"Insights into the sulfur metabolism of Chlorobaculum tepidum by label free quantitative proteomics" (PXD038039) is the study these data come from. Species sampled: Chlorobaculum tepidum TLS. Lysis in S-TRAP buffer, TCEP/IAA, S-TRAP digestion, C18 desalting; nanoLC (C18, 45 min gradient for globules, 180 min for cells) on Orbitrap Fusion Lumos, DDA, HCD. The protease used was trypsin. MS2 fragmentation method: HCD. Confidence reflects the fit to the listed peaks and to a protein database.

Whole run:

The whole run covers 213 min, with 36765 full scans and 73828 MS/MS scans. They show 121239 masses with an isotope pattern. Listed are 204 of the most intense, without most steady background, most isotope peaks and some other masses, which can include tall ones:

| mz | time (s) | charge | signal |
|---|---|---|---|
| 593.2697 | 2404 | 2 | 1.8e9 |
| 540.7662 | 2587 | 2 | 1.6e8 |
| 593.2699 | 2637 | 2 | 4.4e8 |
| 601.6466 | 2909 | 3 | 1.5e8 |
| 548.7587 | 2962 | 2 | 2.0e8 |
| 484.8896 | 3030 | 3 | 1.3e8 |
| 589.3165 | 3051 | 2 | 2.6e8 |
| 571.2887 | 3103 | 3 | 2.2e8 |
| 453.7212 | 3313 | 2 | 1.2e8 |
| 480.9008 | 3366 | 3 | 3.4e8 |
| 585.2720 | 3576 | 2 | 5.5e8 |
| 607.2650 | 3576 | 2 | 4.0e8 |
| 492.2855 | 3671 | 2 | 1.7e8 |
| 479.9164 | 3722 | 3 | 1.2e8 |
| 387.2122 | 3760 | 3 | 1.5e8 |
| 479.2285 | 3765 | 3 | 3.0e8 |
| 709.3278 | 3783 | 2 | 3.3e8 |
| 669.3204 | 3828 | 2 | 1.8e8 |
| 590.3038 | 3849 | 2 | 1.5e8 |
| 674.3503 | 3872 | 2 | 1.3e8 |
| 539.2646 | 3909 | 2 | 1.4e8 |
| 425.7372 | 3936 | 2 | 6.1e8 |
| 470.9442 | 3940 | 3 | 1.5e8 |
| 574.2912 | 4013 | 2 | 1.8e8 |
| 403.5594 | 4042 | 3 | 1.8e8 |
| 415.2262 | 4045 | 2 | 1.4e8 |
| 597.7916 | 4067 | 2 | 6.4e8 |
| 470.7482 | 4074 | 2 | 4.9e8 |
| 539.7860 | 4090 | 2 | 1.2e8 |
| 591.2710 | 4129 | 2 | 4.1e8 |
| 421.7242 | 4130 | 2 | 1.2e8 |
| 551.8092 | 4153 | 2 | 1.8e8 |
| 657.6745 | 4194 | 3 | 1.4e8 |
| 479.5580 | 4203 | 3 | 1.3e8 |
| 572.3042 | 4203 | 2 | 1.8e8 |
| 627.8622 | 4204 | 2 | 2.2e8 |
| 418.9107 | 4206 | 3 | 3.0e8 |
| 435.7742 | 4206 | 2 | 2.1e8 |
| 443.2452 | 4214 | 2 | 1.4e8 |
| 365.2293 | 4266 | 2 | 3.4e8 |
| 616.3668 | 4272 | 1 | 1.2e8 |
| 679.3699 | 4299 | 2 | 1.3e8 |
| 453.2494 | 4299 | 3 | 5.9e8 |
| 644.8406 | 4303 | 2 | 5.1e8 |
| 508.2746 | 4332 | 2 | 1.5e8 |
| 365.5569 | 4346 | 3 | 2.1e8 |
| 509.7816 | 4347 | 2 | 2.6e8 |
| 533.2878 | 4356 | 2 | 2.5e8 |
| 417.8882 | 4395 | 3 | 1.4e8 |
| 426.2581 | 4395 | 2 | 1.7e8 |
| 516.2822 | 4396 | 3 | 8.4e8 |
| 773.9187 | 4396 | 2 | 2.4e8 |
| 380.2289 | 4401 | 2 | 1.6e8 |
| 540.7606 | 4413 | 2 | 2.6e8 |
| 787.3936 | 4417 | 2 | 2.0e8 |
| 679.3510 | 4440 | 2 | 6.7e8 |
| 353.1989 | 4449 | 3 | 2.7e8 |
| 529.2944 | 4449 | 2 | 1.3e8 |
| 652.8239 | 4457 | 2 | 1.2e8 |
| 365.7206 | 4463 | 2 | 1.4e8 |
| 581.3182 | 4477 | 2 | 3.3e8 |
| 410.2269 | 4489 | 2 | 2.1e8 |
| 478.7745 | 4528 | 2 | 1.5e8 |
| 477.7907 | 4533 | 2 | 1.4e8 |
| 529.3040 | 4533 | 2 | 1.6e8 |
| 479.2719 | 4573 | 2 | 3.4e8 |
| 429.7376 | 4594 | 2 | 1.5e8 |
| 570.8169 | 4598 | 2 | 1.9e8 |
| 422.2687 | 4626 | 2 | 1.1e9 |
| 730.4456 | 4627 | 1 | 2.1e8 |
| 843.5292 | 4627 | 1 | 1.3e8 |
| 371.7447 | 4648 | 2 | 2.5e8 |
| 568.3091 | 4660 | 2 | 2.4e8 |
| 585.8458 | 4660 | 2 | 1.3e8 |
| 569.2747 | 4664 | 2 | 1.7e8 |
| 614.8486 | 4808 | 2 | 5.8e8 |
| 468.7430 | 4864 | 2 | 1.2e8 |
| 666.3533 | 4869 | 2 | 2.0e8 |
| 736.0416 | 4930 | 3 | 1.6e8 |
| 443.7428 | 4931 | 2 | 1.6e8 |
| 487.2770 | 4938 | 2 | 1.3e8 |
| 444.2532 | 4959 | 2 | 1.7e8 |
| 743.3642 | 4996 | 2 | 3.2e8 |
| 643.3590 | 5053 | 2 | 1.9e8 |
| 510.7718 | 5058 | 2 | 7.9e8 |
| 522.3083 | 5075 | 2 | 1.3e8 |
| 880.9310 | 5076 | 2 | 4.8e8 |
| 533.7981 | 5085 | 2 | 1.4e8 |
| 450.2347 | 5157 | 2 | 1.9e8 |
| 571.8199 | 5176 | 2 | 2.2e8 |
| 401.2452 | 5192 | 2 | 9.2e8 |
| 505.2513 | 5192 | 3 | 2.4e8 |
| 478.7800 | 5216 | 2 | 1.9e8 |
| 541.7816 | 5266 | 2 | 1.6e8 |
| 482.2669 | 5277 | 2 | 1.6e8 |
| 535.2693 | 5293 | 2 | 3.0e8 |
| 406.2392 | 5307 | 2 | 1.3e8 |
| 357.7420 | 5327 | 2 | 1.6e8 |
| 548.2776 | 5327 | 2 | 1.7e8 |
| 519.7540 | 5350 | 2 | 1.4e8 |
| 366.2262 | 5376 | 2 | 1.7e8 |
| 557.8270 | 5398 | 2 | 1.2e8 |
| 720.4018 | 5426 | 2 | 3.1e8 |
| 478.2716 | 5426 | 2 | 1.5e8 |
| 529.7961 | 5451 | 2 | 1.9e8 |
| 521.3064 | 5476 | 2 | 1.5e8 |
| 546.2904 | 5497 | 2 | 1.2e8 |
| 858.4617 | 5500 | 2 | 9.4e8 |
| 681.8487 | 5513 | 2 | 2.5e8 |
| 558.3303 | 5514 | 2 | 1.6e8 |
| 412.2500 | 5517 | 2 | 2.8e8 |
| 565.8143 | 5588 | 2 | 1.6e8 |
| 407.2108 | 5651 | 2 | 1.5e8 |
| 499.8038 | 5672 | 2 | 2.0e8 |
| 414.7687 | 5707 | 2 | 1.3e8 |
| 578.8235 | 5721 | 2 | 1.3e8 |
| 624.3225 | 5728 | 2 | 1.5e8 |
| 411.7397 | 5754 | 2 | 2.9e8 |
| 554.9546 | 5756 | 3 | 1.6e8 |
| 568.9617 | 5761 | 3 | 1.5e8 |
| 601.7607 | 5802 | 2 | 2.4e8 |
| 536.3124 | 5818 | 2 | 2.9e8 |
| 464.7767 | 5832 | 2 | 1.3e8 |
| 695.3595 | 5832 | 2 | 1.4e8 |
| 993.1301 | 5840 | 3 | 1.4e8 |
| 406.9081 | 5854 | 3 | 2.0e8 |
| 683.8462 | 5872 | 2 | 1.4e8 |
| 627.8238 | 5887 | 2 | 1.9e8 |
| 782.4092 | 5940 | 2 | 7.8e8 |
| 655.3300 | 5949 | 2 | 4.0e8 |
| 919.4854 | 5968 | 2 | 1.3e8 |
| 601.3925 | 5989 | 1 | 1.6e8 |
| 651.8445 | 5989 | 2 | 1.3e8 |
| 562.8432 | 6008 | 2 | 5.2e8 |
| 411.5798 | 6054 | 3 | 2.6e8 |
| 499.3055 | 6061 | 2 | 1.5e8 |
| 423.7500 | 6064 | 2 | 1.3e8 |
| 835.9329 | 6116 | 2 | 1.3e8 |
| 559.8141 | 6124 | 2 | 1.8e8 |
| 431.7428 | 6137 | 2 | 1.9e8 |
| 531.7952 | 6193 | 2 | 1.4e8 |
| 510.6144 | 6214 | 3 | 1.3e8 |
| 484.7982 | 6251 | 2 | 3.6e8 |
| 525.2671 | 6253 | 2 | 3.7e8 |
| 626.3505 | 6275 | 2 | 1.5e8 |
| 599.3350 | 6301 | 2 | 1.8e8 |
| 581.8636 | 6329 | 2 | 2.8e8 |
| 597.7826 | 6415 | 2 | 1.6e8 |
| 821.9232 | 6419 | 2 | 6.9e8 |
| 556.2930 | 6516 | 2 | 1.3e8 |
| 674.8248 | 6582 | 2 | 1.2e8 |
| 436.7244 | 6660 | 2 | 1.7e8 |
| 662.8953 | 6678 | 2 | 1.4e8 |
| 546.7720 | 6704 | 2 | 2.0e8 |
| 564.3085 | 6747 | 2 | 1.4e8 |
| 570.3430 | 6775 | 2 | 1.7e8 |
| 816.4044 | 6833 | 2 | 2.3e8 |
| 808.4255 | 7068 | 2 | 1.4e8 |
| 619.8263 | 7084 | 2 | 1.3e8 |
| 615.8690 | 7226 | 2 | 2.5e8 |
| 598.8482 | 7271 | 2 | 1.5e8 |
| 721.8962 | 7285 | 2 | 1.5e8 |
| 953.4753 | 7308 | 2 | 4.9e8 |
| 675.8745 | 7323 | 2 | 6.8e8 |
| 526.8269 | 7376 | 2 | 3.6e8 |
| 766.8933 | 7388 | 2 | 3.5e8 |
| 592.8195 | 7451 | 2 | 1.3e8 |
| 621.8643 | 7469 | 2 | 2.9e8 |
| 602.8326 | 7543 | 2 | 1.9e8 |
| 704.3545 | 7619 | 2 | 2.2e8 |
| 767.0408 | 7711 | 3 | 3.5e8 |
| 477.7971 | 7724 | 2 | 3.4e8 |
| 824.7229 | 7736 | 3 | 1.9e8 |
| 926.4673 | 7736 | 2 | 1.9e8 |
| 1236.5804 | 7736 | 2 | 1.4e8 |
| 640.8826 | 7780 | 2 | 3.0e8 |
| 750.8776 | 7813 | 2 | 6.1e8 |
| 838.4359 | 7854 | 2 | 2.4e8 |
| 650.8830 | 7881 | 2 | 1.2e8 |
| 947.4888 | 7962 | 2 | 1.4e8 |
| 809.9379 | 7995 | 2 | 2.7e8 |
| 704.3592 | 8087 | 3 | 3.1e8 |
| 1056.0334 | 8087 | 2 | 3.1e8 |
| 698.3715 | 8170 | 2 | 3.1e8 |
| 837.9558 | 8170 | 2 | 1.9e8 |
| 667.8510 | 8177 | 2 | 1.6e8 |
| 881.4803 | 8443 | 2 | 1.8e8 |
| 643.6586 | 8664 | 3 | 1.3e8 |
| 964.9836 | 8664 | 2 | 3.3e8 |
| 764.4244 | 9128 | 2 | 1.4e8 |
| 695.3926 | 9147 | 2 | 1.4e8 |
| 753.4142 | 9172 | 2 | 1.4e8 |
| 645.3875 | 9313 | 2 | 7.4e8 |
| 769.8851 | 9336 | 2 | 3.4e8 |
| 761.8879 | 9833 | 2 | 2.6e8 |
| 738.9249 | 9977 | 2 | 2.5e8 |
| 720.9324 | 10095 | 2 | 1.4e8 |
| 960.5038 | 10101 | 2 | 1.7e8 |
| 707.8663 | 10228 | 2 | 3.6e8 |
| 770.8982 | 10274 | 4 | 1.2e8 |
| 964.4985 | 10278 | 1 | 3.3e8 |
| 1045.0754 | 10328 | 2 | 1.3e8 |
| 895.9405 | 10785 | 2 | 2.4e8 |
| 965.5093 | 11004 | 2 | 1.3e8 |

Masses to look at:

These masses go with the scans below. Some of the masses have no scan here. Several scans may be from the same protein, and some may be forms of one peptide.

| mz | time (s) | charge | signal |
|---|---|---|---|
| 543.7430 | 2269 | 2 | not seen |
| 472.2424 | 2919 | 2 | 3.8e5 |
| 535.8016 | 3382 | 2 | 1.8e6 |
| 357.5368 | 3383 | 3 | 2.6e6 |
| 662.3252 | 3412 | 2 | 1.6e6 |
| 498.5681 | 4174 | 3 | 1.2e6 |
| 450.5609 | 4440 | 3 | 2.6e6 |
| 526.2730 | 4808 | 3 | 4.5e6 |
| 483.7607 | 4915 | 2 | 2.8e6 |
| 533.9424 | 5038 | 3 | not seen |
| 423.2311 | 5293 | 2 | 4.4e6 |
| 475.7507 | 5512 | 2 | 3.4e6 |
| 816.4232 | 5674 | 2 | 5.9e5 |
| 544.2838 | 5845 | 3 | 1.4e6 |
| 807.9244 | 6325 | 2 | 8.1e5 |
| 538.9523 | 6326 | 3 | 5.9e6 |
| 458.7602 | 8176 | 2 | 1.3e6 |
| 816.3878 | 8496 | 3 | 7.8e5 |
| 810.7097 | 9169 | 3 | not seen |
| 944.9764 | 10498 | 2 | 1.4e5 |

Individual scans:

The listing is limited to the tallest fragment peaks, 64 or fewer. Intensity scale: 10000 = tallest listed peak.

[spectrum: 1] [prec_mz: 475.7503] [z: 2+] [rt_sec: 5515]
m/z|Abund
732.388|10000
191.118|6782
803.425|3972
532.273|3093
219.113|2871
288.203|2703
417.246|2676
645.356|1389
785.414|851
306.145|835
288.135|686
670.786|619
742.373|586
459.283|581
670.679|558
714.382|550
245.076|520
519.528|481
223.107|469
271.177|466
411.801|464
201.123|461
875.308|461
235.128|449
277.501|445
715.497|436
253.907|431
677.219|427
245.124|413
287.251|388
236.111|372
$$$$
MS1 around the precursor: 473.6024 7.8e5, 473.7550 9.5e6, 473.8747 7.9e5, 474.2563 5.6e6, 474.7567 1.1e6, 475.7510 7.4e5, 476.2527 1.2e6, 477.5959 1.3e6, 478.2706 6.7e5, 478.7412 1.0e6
Identified fragments:
288.203	y2+
417.246	y3+
532.273	y4+
645.356	y5+
732.388	y6+
803.425	y7+
219.113	b2+
306.145	b3+
271.177	y2-NH3+
714.382	y6-H2O+
785.414	y7-H2O+
288.135	b3-H2O+
191.118	a2+
201.123	int(SI)
245.076	int(DE)
Candidate sequences:
1) FASIDELR (high, 99%)

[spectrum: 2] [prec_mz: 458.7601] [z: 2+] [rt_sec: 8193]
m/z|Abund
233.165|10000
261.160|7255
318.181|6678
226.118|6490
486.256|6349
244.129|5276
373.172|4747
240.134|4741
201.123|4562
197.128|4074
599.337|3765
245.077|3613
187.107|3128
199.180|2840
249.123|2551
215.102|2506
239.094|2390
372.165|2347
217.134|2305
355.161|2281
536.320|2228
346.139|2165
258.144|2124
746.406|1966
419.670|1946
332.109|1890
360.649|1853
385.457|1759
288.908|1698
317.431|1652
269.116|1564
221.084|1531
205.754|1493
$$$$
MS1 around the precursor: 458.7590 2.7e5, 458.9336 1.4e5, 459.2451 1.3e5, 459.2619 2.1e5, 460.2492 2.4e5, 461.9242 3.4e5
Identified fragments: no ion series assigned
Candidate sequences: unassigned

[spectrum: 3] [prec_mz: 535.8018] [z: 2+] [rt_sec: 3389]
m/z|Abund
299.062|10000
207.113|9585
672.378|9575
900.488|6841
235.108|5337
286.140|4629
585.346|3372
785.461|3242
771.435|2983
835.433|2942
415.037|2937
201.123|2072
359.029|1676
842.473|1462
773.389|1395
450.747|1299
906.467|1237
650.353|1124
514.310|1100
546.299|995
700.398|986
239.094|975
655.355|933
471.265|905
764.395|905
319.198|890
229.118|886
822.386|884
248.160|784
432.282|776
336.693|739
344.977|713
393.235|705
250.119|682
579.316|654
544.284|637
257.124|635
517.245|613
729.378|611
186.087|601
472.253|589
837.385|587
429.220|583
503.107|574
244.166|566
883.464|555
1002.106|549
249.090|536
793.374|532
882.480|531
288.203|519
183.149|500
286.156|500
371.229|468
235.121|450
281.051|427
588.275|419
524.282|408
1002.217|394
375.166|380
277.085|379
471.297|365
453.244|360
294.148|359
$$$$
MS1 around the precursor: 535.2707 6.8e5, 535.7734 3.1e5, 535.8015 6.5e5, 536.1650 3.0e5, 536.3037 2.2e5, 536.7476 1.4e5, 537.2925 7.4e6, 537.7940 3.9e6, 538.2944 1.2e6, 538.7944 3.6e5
Identified fragments:
244.166	y2+
514.310	y4+
585.346	y5+
672.378	y6+
336.693	y6++
785.461	y7+
393.235	y7++
900.488	y8+
450.747	y8++
286.140	b3+
655.355	y6-NH3+
882.480	y8-H2O+
883.464	y8-NH3+
429.220	int(SANR)
Candidate sequences:
1) GIDLSANRPK (high, 99%)
Another precursor seems to contribute: YAANAM(+15.99)LATK/2 at m/z 535.27, with b2+ 235.108, y2+ 248.160, y3+ 319.198, y4+ 432.282, y5+ 579.316, y6+ 650.353, y7+ 764.395, b8+ 822.386, y8+ 835.433, y9+ 906.467

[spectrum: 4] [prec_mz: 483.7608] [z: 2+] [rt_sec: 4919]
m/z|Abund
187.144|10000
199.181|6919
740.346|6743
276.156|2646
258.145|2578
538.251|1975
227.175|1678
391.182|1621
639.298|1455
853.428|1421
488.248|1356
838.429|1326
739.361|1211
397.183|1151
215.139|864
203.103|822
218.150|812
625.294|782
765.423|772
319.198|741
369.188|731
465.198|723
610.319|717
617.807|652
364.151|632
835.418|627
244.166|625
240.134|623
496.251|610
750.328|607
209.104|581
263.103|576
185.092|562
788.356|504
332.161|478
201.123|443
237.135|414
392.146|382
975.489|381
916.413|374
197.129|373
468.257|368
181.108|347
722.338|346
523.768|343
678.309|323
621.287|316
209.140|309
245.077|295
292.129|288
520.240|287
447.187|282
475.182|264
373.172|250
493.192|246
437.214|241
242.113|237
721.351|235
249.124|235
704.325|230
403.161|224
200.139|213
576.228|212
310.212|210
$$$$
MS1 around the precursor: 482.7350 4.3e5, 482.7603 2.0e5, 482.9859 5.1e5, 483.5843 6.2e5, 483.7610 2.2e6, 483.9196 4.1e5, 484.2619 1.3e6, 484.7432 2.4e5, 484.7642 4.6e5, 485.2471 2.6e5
Identified fragments:
276.156	y2+
391.182	y3+
538.251	y4+
639.298	y5+
740.346	y6+
853.428	y7+
227.175	b2+
258.145	y2-H2O+
373.172	y3-H2O+
520.240	y4-H2O+
621.287	y5-H2O+
722.338	y6-H2O+
835.418	y7-H2O+
310.212	b3-H2O+
199.181	a2+
185.092	int(TT-H2O)
187.144	int(LT-CO)
197.129	int(LT-H2O)
203.103	int(TT)
215.139	int(LT)
245.077	int(DE)
249.124	int(TF)
263.103	int(FD)
364.151	int(TFD)
392.146	int(FDE)
465.198	int(TTFD)
493.192	int(TFDE)
Candidate sequences:
1) LLTTFDEK (high, 99%)

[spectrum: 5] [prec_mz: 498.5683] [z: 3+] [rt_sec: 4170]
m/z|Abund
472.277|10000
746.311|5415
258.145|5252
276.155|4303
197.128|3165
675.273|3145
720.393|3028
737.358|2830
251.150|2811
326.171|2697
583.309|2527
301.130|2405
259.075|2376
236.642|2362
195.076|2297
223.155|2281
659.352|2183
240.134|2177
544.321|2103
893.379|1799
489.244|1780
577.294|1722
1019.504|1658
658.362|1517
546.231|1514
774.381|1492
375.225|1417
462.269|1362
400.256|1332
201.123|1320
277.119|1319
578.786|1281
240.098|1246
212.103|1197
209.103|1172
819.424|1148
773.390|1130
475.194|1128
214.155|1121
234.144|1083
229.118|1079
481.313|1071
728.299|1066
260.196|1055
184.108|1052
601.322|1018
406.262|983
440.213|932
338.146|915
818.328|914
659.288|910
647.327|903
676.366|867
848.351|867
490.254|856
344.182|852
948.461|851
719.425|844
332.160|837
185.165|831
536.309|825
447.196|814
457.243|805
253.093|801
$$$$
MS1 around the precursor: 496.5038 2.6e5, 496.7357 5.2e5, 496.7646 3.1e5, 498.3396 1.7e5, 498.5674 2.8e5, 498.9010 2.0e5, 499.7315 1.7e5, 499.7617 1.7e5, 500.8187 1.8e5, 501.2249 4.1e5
Identified fragments:
276.155	y2+
375.225	y3+
472.277	y4+
236.642	y4++
601.322	y5+
819.424	y7+
948.461	y8+
1019.504	y9+
578.786	y10++
475.194	b4+
546.231	b5+
675.273	b6+
746.311	b7+
893.379	b8+
447.196	b8++
258.145	y2-H2O+
583.309	y5-H2O+
728.299	b7-H2O+
197.128	int(PV)
201.123	int(VE-CO)
209.103	int(HA)
229.118	int(VE)
277.119	int(FE)
301.130	int(YH)
326.171	int(EPV)
338.146	int(HAE)
Candidate sequences:
1) SSYHAEAFEPVEK (high, 99%)

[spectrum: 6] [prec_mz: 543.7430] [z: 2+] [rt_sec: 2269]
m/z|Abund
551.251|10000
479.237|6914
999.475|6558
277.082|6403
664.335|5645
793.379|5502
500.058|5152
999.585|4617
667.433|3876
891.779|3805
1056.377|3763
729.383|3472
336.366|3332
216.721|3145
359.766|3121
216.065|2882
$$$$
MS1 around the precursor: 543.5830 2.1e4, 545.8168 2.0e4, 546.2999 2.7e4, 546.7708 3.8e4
Identified fragments: no ion series assigned
Candidate sequences: no confident match

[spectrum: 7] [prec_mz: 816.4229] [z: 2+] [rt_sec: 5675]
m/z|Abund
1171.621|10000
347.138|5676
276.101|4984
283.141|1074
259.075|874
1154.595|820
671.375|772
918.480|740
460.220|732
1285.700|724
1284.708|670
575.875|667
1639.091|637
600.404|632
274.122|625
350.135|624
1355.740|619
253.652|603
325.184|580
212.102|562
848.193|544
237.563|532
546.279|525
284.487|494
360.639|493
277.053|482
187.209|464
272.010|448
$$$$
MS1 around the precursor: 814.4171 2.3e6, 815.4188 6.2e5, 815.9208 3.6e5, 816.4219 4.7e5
Identified fragments:
918.480	y8+
1171.621	y11+
1284.708	y12+
1355.740	y13+
276.101	b2+
347.138	b3+
460.220	b4+
1154.595	y11-NH3+
212.102	b2-CH4SO+
259.075	b2-NH3+
283.141	b3-CH4SO+
325.184	int(PGVA)
Candidate sequences:
1) M(+15.99)QAIPGVAATHYISR as its M+1 isotope (fairly high, 90%)

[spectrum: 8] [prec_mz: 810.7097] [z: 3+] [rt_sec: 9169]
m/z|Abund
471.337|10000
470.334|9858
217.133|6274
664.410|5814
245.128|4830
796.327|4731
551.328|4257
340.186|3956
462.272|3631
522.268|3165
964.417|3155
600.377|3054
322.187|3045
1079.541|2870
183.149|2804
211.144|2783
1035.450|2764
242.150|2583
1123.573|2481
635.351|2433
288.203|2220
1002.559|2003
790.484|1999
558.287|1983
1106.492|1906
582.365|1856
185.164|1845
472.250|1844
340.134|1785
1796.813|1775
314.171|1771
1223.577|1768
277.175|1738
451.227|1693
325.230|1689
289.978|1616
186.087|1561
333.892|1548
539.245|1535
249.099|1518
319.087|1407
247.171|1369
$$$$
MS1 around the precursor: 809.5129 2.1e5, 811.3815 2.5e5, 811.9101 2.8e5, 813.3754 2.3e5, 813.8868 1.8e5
Identified fragments:
322.187	y2+
451.227	y3+
522.268	y4+
635.351	y5+
1079.541	y9+
249.099	b2+
796.327	b7+
964.417	b9+
1035.450	b10+
1106.492	b11+
314.171	int(LAE)
Candidate sequences:
1) (-17.03)-QHIGFDDPAAATGSSEEVLAEFR (high, 99%)

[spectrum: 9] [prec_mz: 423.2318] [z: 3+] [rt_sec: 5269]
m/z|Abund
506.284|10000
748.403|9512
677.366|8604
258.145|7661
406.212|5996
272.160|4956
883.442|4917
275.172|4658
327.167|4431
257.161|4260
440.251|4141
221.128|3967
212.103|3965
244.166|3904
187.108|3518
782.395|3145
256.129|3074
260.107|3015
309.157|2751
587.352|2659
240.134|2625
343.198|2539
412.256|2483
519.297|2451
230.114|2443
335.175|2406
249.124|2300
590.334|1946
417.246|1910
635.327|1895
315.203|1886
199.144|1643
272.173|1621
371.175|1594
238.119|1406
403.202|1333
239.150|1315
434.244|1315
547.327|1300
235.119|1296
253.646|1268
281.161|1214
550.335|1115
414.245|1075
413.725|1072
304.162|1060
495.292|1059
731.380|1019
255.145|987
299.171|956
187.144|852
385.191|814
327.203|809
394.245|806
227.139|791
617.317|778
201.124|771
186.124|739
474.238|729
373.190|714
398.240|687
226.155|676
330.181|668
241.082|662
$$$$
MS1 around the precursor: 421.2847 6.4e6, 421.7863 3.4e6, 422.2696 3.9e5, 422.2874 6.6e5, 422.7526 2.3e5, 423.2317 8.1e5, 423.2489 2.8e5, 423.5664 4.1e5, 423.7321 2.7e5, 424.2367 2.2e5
Identified fragments:
272.173	y2+
506.284	y4+
253.646	y4++
635.327	y5+
782.395	y6+
883.442	y7+
187.108	b2+
255.145	y2-NH3+
617.317	y5-H2O+
Candidate sequences:
1) SVVVTFEPHPR (high, 99%)

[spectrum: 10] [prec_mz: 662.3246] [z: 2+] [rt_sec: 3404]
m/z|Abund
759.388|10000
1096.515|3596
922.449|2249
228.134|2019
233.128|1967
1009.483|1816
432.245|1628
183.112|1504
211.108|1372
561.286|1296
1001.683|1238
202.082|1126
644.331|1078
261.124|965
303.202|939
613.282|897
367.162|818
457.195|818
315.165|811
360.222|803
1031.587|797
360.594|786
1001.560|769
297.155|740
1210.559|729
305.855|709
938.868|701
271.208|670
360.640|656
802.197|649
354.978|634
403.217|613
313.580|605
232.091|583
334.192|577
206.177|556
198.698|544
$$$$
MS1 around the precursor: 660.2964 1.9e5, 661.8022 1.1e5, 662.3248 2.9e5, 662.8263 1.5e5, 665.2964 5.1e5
Identified fragments:
303.202	y3+
432.245	y4+
561.286	y5+
759.388	y7+
922.449	y8+
1009.483	y9+
1096.515	y10+
1210.559	y11+
228.134	b2+
315.165	b3+
644.331	y6-H2O+
211.108	b2-NH3+
297.155	b3-H2O+
202.082	int(NS)
233.128	int(YP-CO)
261.124	int(YP)
457.195	int(PTEE)
613.282	int(PTEEGV)
Candidate sequences:
1) LNSSYPTEEGVK (high, 99%)

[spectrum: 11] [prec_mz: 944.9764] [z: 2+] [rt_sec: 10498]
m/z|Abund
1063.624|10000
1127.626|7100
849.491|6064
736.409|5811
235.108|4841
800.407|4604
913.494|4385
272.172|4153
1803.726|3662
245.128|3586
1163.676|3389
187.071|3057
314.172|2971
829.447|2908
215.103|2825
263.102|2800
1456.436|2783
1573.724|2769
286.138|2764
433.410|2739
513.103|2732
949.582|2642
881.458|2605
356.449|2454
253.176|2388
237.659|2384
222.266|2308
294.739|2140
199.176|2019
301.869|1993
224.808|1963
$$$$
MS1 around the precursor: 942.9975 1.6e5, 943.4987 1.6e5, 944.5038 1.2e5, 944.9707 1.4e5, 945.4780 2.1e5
Identified fragments:
272.172	y2+
800.407	y7+
913.494	y8+
1127.626	y10+
263.102	b2+
736.409	y7-CH4SO+
849.491	y8-CH4SO+
1063.624	y10-CH4SO+
235.108	a2+
314.172	int(DVV)
Candidate sequences:
1) DFGEDVVTILGM(+15.99)NPLPR (fairly high, 90%)

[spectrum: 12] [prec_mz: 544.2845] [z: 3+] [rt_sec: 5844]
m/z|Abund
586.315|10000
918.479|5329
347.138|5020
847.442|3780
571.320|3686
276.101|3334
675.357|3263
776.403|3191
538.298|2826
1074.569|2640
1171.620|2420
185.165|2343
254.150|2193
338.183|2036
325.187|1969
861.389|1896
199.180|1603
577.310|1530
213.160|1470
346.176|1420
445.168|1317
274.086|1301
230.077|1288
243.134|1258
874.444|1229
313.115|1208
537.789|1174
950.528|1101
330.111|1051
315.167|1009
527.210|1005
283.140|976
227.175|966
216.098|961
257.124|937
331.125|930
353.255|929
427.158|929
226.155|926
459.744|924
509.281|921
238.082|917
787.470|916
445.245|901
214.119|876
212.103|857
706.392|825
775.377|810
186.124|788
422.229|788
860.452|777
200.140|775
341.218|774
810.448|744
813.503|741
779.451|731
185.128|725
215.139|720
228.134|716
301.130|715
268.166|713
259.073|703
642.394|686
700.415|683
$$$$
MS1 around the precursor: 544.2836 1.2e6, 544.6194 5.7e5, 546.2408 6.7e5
Identified fragments:
538.298	y4+
675.357	y5+
338.183	y5++
776.403	y6+
847.442	y7+
918.479	y8+
459.744	y8++
509.281	y9++
1074.569	y10+
537.789	y10++
1171.620	y11+
586.315	y11++
276.101	b2+
347.138	b3+
577.310	y11-H2O++
212.103	b2-CH4SO+
259.073	b2-NH3+
283.140	b3-CH4SO+
330.111	b3-NH3+
185.128	int(AI)
228.134	int(GVA)
254.150	int(PGV)
268.166	int(IPG)
301.130	int(HY)
325.187	int(PGVA)
Candidate sequences:
1) M(+15.99)QAIPGVAATHYISR (high, 99%)

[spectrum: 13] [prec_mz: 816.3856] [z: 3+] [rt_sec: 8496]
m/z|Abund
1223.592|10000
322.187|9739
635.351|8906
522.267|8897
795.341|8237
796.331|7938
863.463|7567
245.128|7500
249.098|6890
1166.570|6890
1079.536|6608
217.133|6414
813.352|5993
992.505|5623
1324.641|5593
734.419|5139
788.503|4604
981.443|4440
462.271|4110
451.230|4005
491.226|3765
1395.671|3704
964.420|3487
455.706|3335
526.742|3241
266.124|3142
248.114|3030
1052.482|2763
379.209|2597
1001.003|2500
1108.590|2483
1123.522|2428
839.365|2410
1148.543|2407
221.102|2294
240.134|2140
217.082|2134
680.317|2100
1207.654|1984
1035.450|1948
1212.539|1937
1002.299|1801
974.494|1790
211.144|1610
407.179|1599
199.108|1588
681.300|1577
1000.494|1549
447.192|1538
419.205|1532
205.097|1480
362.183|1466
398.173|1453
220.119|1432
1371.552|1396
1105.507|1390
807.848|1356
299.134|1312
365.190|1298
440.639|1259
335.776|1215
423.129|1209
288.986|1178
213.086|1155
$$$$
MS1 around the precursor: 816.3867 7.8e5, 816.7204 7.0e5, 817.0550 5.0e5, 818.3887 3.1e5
Relative to scan 8, this peptide measures about 17.03 Da heavier. Recurring here: that scan's y2+, y3+, y4+, y5+ and y9+. Shifted by that mass: that scan's b2+ to 266.124, b7+ to 813.352, b9+ to 981.443, b10+ to 1052.482, b11+ to 1123.522.
Identified fragments:
322.187	y2+
451.230	y3+
522.267	y4+
635.351	y5+
734.419	y6+
863.463	y7+
992.505	y8+
1079.536	y9+
1166.570	y10+
1223.592	y11+
1324.641	y12+
1395.671	y13+
266.124	b2+
379.209	b3+
813.352	b7+
407.179	b7++
455.706	b8++
981.443	b9+
491.226	b9++
1052.482	b10+
526.742	b10++
1123.522	b11+
974.494	y8-H2O+
248.114	b2-H2O+
249.098	b2-NH3+
362.183	b3-NH3+
419.205	b4-NH3+
680.317	b6-H2O+
681.300	b6-NH3+
795.341	b7-H2O+
796.331	b7-NH3+
398.173	b7-H2O++
447.192	b8-NH3++
964.420	b9-NH3+
1035.450	b10-NH3+
1105.507	b11-H2O+
205.097	int(GF)
213.086	int(DP)
217.082	int(SE)
240.134	int(PAA)
Candidate sequences:
1) QHIGFDDPAAATGSSEEVLAEFR (high, 99%)

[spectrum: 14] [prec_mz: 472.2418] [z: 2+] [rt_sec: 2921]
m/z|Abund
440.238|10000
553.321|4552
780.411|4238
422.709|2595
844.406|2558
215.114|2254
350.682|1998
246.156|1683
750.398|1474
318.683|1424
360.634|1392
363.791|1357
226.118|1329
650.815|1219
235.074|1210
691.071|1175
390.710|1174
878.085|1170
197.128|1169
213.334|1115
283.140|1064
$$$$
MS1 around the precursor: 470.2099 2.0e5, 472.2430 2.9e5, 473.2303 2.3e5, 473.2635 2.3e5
Identified fragments:
246.156	y2+
440.238	y4+
553.321	y5+
350.682	y6++
844.406	y8+
422.709	y8++
318.683	y6-CH4SO++
780.411	y8-CH4SO+
390.710	y8-CH4SO++
226.118	b3-H2O+
235.074	int(SM(+15.99))
Candidate sequences:
1) VGSM(+15.99)IGHAR (high, 99%)

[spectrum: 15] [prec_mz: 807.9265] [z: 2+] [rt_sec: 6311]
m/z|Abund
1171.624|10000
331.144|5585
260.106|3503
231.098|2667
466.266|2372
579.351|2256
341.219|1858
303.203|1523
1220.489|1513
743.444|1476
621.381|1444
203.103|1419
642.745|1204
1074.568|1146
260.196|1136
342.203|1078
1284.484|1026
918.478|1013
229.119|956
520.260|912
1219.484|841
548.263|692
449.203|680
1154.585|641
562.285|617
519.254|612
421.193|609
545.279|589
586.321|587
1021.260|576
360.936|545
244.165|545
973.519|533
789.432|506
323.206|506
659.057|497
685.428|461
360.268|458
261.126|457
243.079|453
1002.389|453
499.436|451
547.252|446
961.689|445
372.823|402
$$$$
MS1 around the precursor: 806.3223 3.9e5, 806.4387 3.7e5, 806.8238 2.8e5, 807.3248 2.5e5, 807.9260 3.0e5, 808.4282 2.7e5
Against scan 12, this peptide measures about 15.99 Da lighter. Shared peaks include that scan's y8+, y10+, y11+ and y11++. Moved by the same mass: scan 12's b2+ to 260.106, b3+ to 331.144.
Identified fragments:
918.478	y8+
1074.568	y10+
1171.624	y11+
586.321	y11++
260.106	b2+
331.144	b3+
243.079	b2-NH3+
Candidate sequences:
1) MQAIPGVAATHYISR (fairly high, 90%)

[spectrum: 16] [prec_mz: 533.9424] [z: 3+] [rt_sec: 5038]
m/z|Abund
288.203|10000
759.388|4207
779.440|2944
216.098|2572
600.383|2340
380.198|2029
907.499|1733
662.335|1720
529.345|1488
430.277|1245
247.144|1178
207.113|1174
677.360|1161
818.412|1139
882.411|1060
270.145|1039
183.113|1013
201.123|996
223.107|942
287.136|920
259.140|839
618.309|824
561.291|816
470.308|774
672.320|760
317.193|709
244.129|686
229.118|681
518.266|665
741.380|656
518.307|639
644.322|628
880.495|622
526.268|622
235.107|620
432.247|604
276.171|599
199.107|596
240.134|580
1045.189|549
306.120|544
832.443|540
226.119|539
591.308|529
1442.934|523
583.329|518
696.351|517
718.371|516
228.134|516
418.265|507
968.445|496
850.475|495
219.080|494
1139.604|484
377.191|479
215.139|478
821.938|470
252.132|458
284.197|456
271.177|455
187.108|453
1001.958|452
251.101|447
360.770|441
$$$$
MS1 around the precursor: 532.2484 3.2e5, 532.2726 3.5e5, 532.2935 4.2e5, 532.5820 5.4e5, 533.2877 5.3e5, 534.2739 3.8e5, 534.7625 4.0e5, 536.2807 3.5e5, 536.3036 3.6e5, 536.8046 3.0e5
Identified fragments:
432.247	y4+
561.291	y5+
662.335	y6+
759.388	y7+
380.198	y7++
276.171	b2+
677.360	b6+
644.322	y6-H2O+
741.380	y7-H2O+
Candidate sequences:
1) FKLNSSYPTEEGVK as its M+1 isotope (fairly high, 90%)

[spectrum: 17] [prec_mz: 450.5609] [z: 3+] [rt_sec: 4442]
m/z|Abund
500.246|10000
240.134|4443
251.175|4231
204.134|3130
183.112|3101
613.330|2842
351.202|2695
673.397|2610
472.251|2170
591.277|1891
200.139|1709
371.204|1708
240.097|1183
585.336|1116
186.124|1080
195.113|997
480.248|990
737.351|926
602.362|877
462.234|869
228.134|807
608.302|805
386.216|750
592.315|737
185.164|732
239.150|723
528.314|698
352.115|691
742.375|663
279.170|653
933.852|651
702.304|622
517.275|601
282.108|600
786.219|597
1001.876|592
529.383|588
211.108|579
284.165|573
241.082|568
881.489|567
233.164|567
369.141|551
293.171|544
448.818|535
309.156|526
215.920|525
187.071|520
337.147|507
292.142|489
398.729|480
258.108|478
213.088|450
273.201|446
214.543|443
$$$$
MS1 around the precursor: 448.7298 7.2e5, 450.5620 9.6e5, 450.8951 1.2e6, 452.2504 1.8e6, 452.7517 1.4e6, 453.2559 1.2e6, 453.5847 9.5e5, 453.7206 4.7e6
Identified fragments:
204.134	y2+
351.202	y3+
480.248	y4+
608.302	y5+
737.351	y6+
371.204	b3+
500.246	b4+
613.330	b5+
742.375	b6+
186.124	y2-H2O+
462.234	y4-H2O+
591.277	y5-NH3+
239.150	b2-NH3+
472.251	a4+
585.336	a5+
Candidate sequences:
1) VRDEIEQEFGK (high, 99%)

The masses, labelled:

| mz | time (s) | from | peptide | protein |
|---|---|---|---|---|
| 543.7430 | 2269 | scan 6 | unknown | - |
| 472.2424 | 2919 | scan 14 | VGSM(+15.99)IGHAR | ribF |
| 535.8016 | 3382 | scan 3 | GIDLSANRPK | arsC |
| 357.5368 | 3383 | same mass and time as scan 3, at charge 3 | GIDLSANRPK | arsC |
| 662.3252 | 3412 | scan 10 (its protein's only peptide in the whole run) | LNSSYPTEEGVK | Probable membrane transporter protein (Q8KEE7) (rests on one peptide) |
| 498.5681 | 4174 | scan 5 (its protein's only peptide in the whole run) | SSYHAEAFEPVEK | lipA (rests on one peptide) |
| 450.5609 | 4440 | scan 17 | VRDEIEQEFGK | arsC |
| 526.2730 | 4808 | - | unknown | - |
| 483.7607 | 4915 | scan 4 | LLTTFDEK | ribF |
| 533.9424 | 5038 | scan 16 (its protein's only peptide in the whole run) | FKLNSSYPTEEGVK as its M+1 isotope | Probable membrane transporter protein (Q8KEE7) (rests on one peptide) |
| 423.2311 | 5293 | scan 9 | SVVVTFEPHPR | ribF |
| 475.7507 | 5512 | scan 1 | FASIDELR | ribF |
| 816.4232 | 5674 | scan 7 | M(+15.99)QAIPGVAATHYISR as its M+1 isotope | Cell division protein FtsX (Q8KFL1) |
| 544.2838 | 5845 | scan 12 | M(+15.99)QAIPGVAATHYISR | Cell division protein FtsX (Q8KFL1) |
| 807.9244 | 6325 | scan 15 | MQAIPGVAATHYISR | Cell division protein FtsX (Q8KFL1) |
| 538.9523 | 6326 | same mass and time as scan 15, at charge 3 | MQAIPGVAATHYISR | Cell division protein FtsX (Q8KFL1) |
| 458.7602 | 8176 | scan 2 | unknown | - |
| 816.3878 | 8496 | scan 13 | QHIGFDDPAAATGSSEEVLAEFR | arsC |
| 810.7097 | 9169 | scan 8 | (-17.03)-QHIGFDDPAAATGSSEEVLAEFR | arsC |
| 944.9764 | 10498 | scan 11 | DFGEDVVTILGM(+15.99)NPLPR | Cell division protein FtsX (Q8KFL1) |

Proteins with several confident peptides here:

- Scans 1, 4, 9 and 14: 4 peptides of Riboflavin biosynthesis protein (ribF, Q8KFS8). These scans cover residues 45-53, 59-69, 82-89 and 299-306 of its 321 residues.
- Scans 3, 8, 13 and 17: 3 peptides of Arsenate reductase (arsC, Q8KBQ9). These scans cover residues 55-64, 99-121 and 123-133 of its 144 residues.
- Scans 7, 11, 12 and 15: 2 peptides of Cell division protein FtsX (CT0315, Q8KFL1). These scans cover residues 72-86 and 96-112 of its 284 residues.
- Scans 10 and 16: 2 peptides of Probable membrane transporter protein (CT0742, Q8KEE7). These scans cover residues 138-151 of its 278 residues.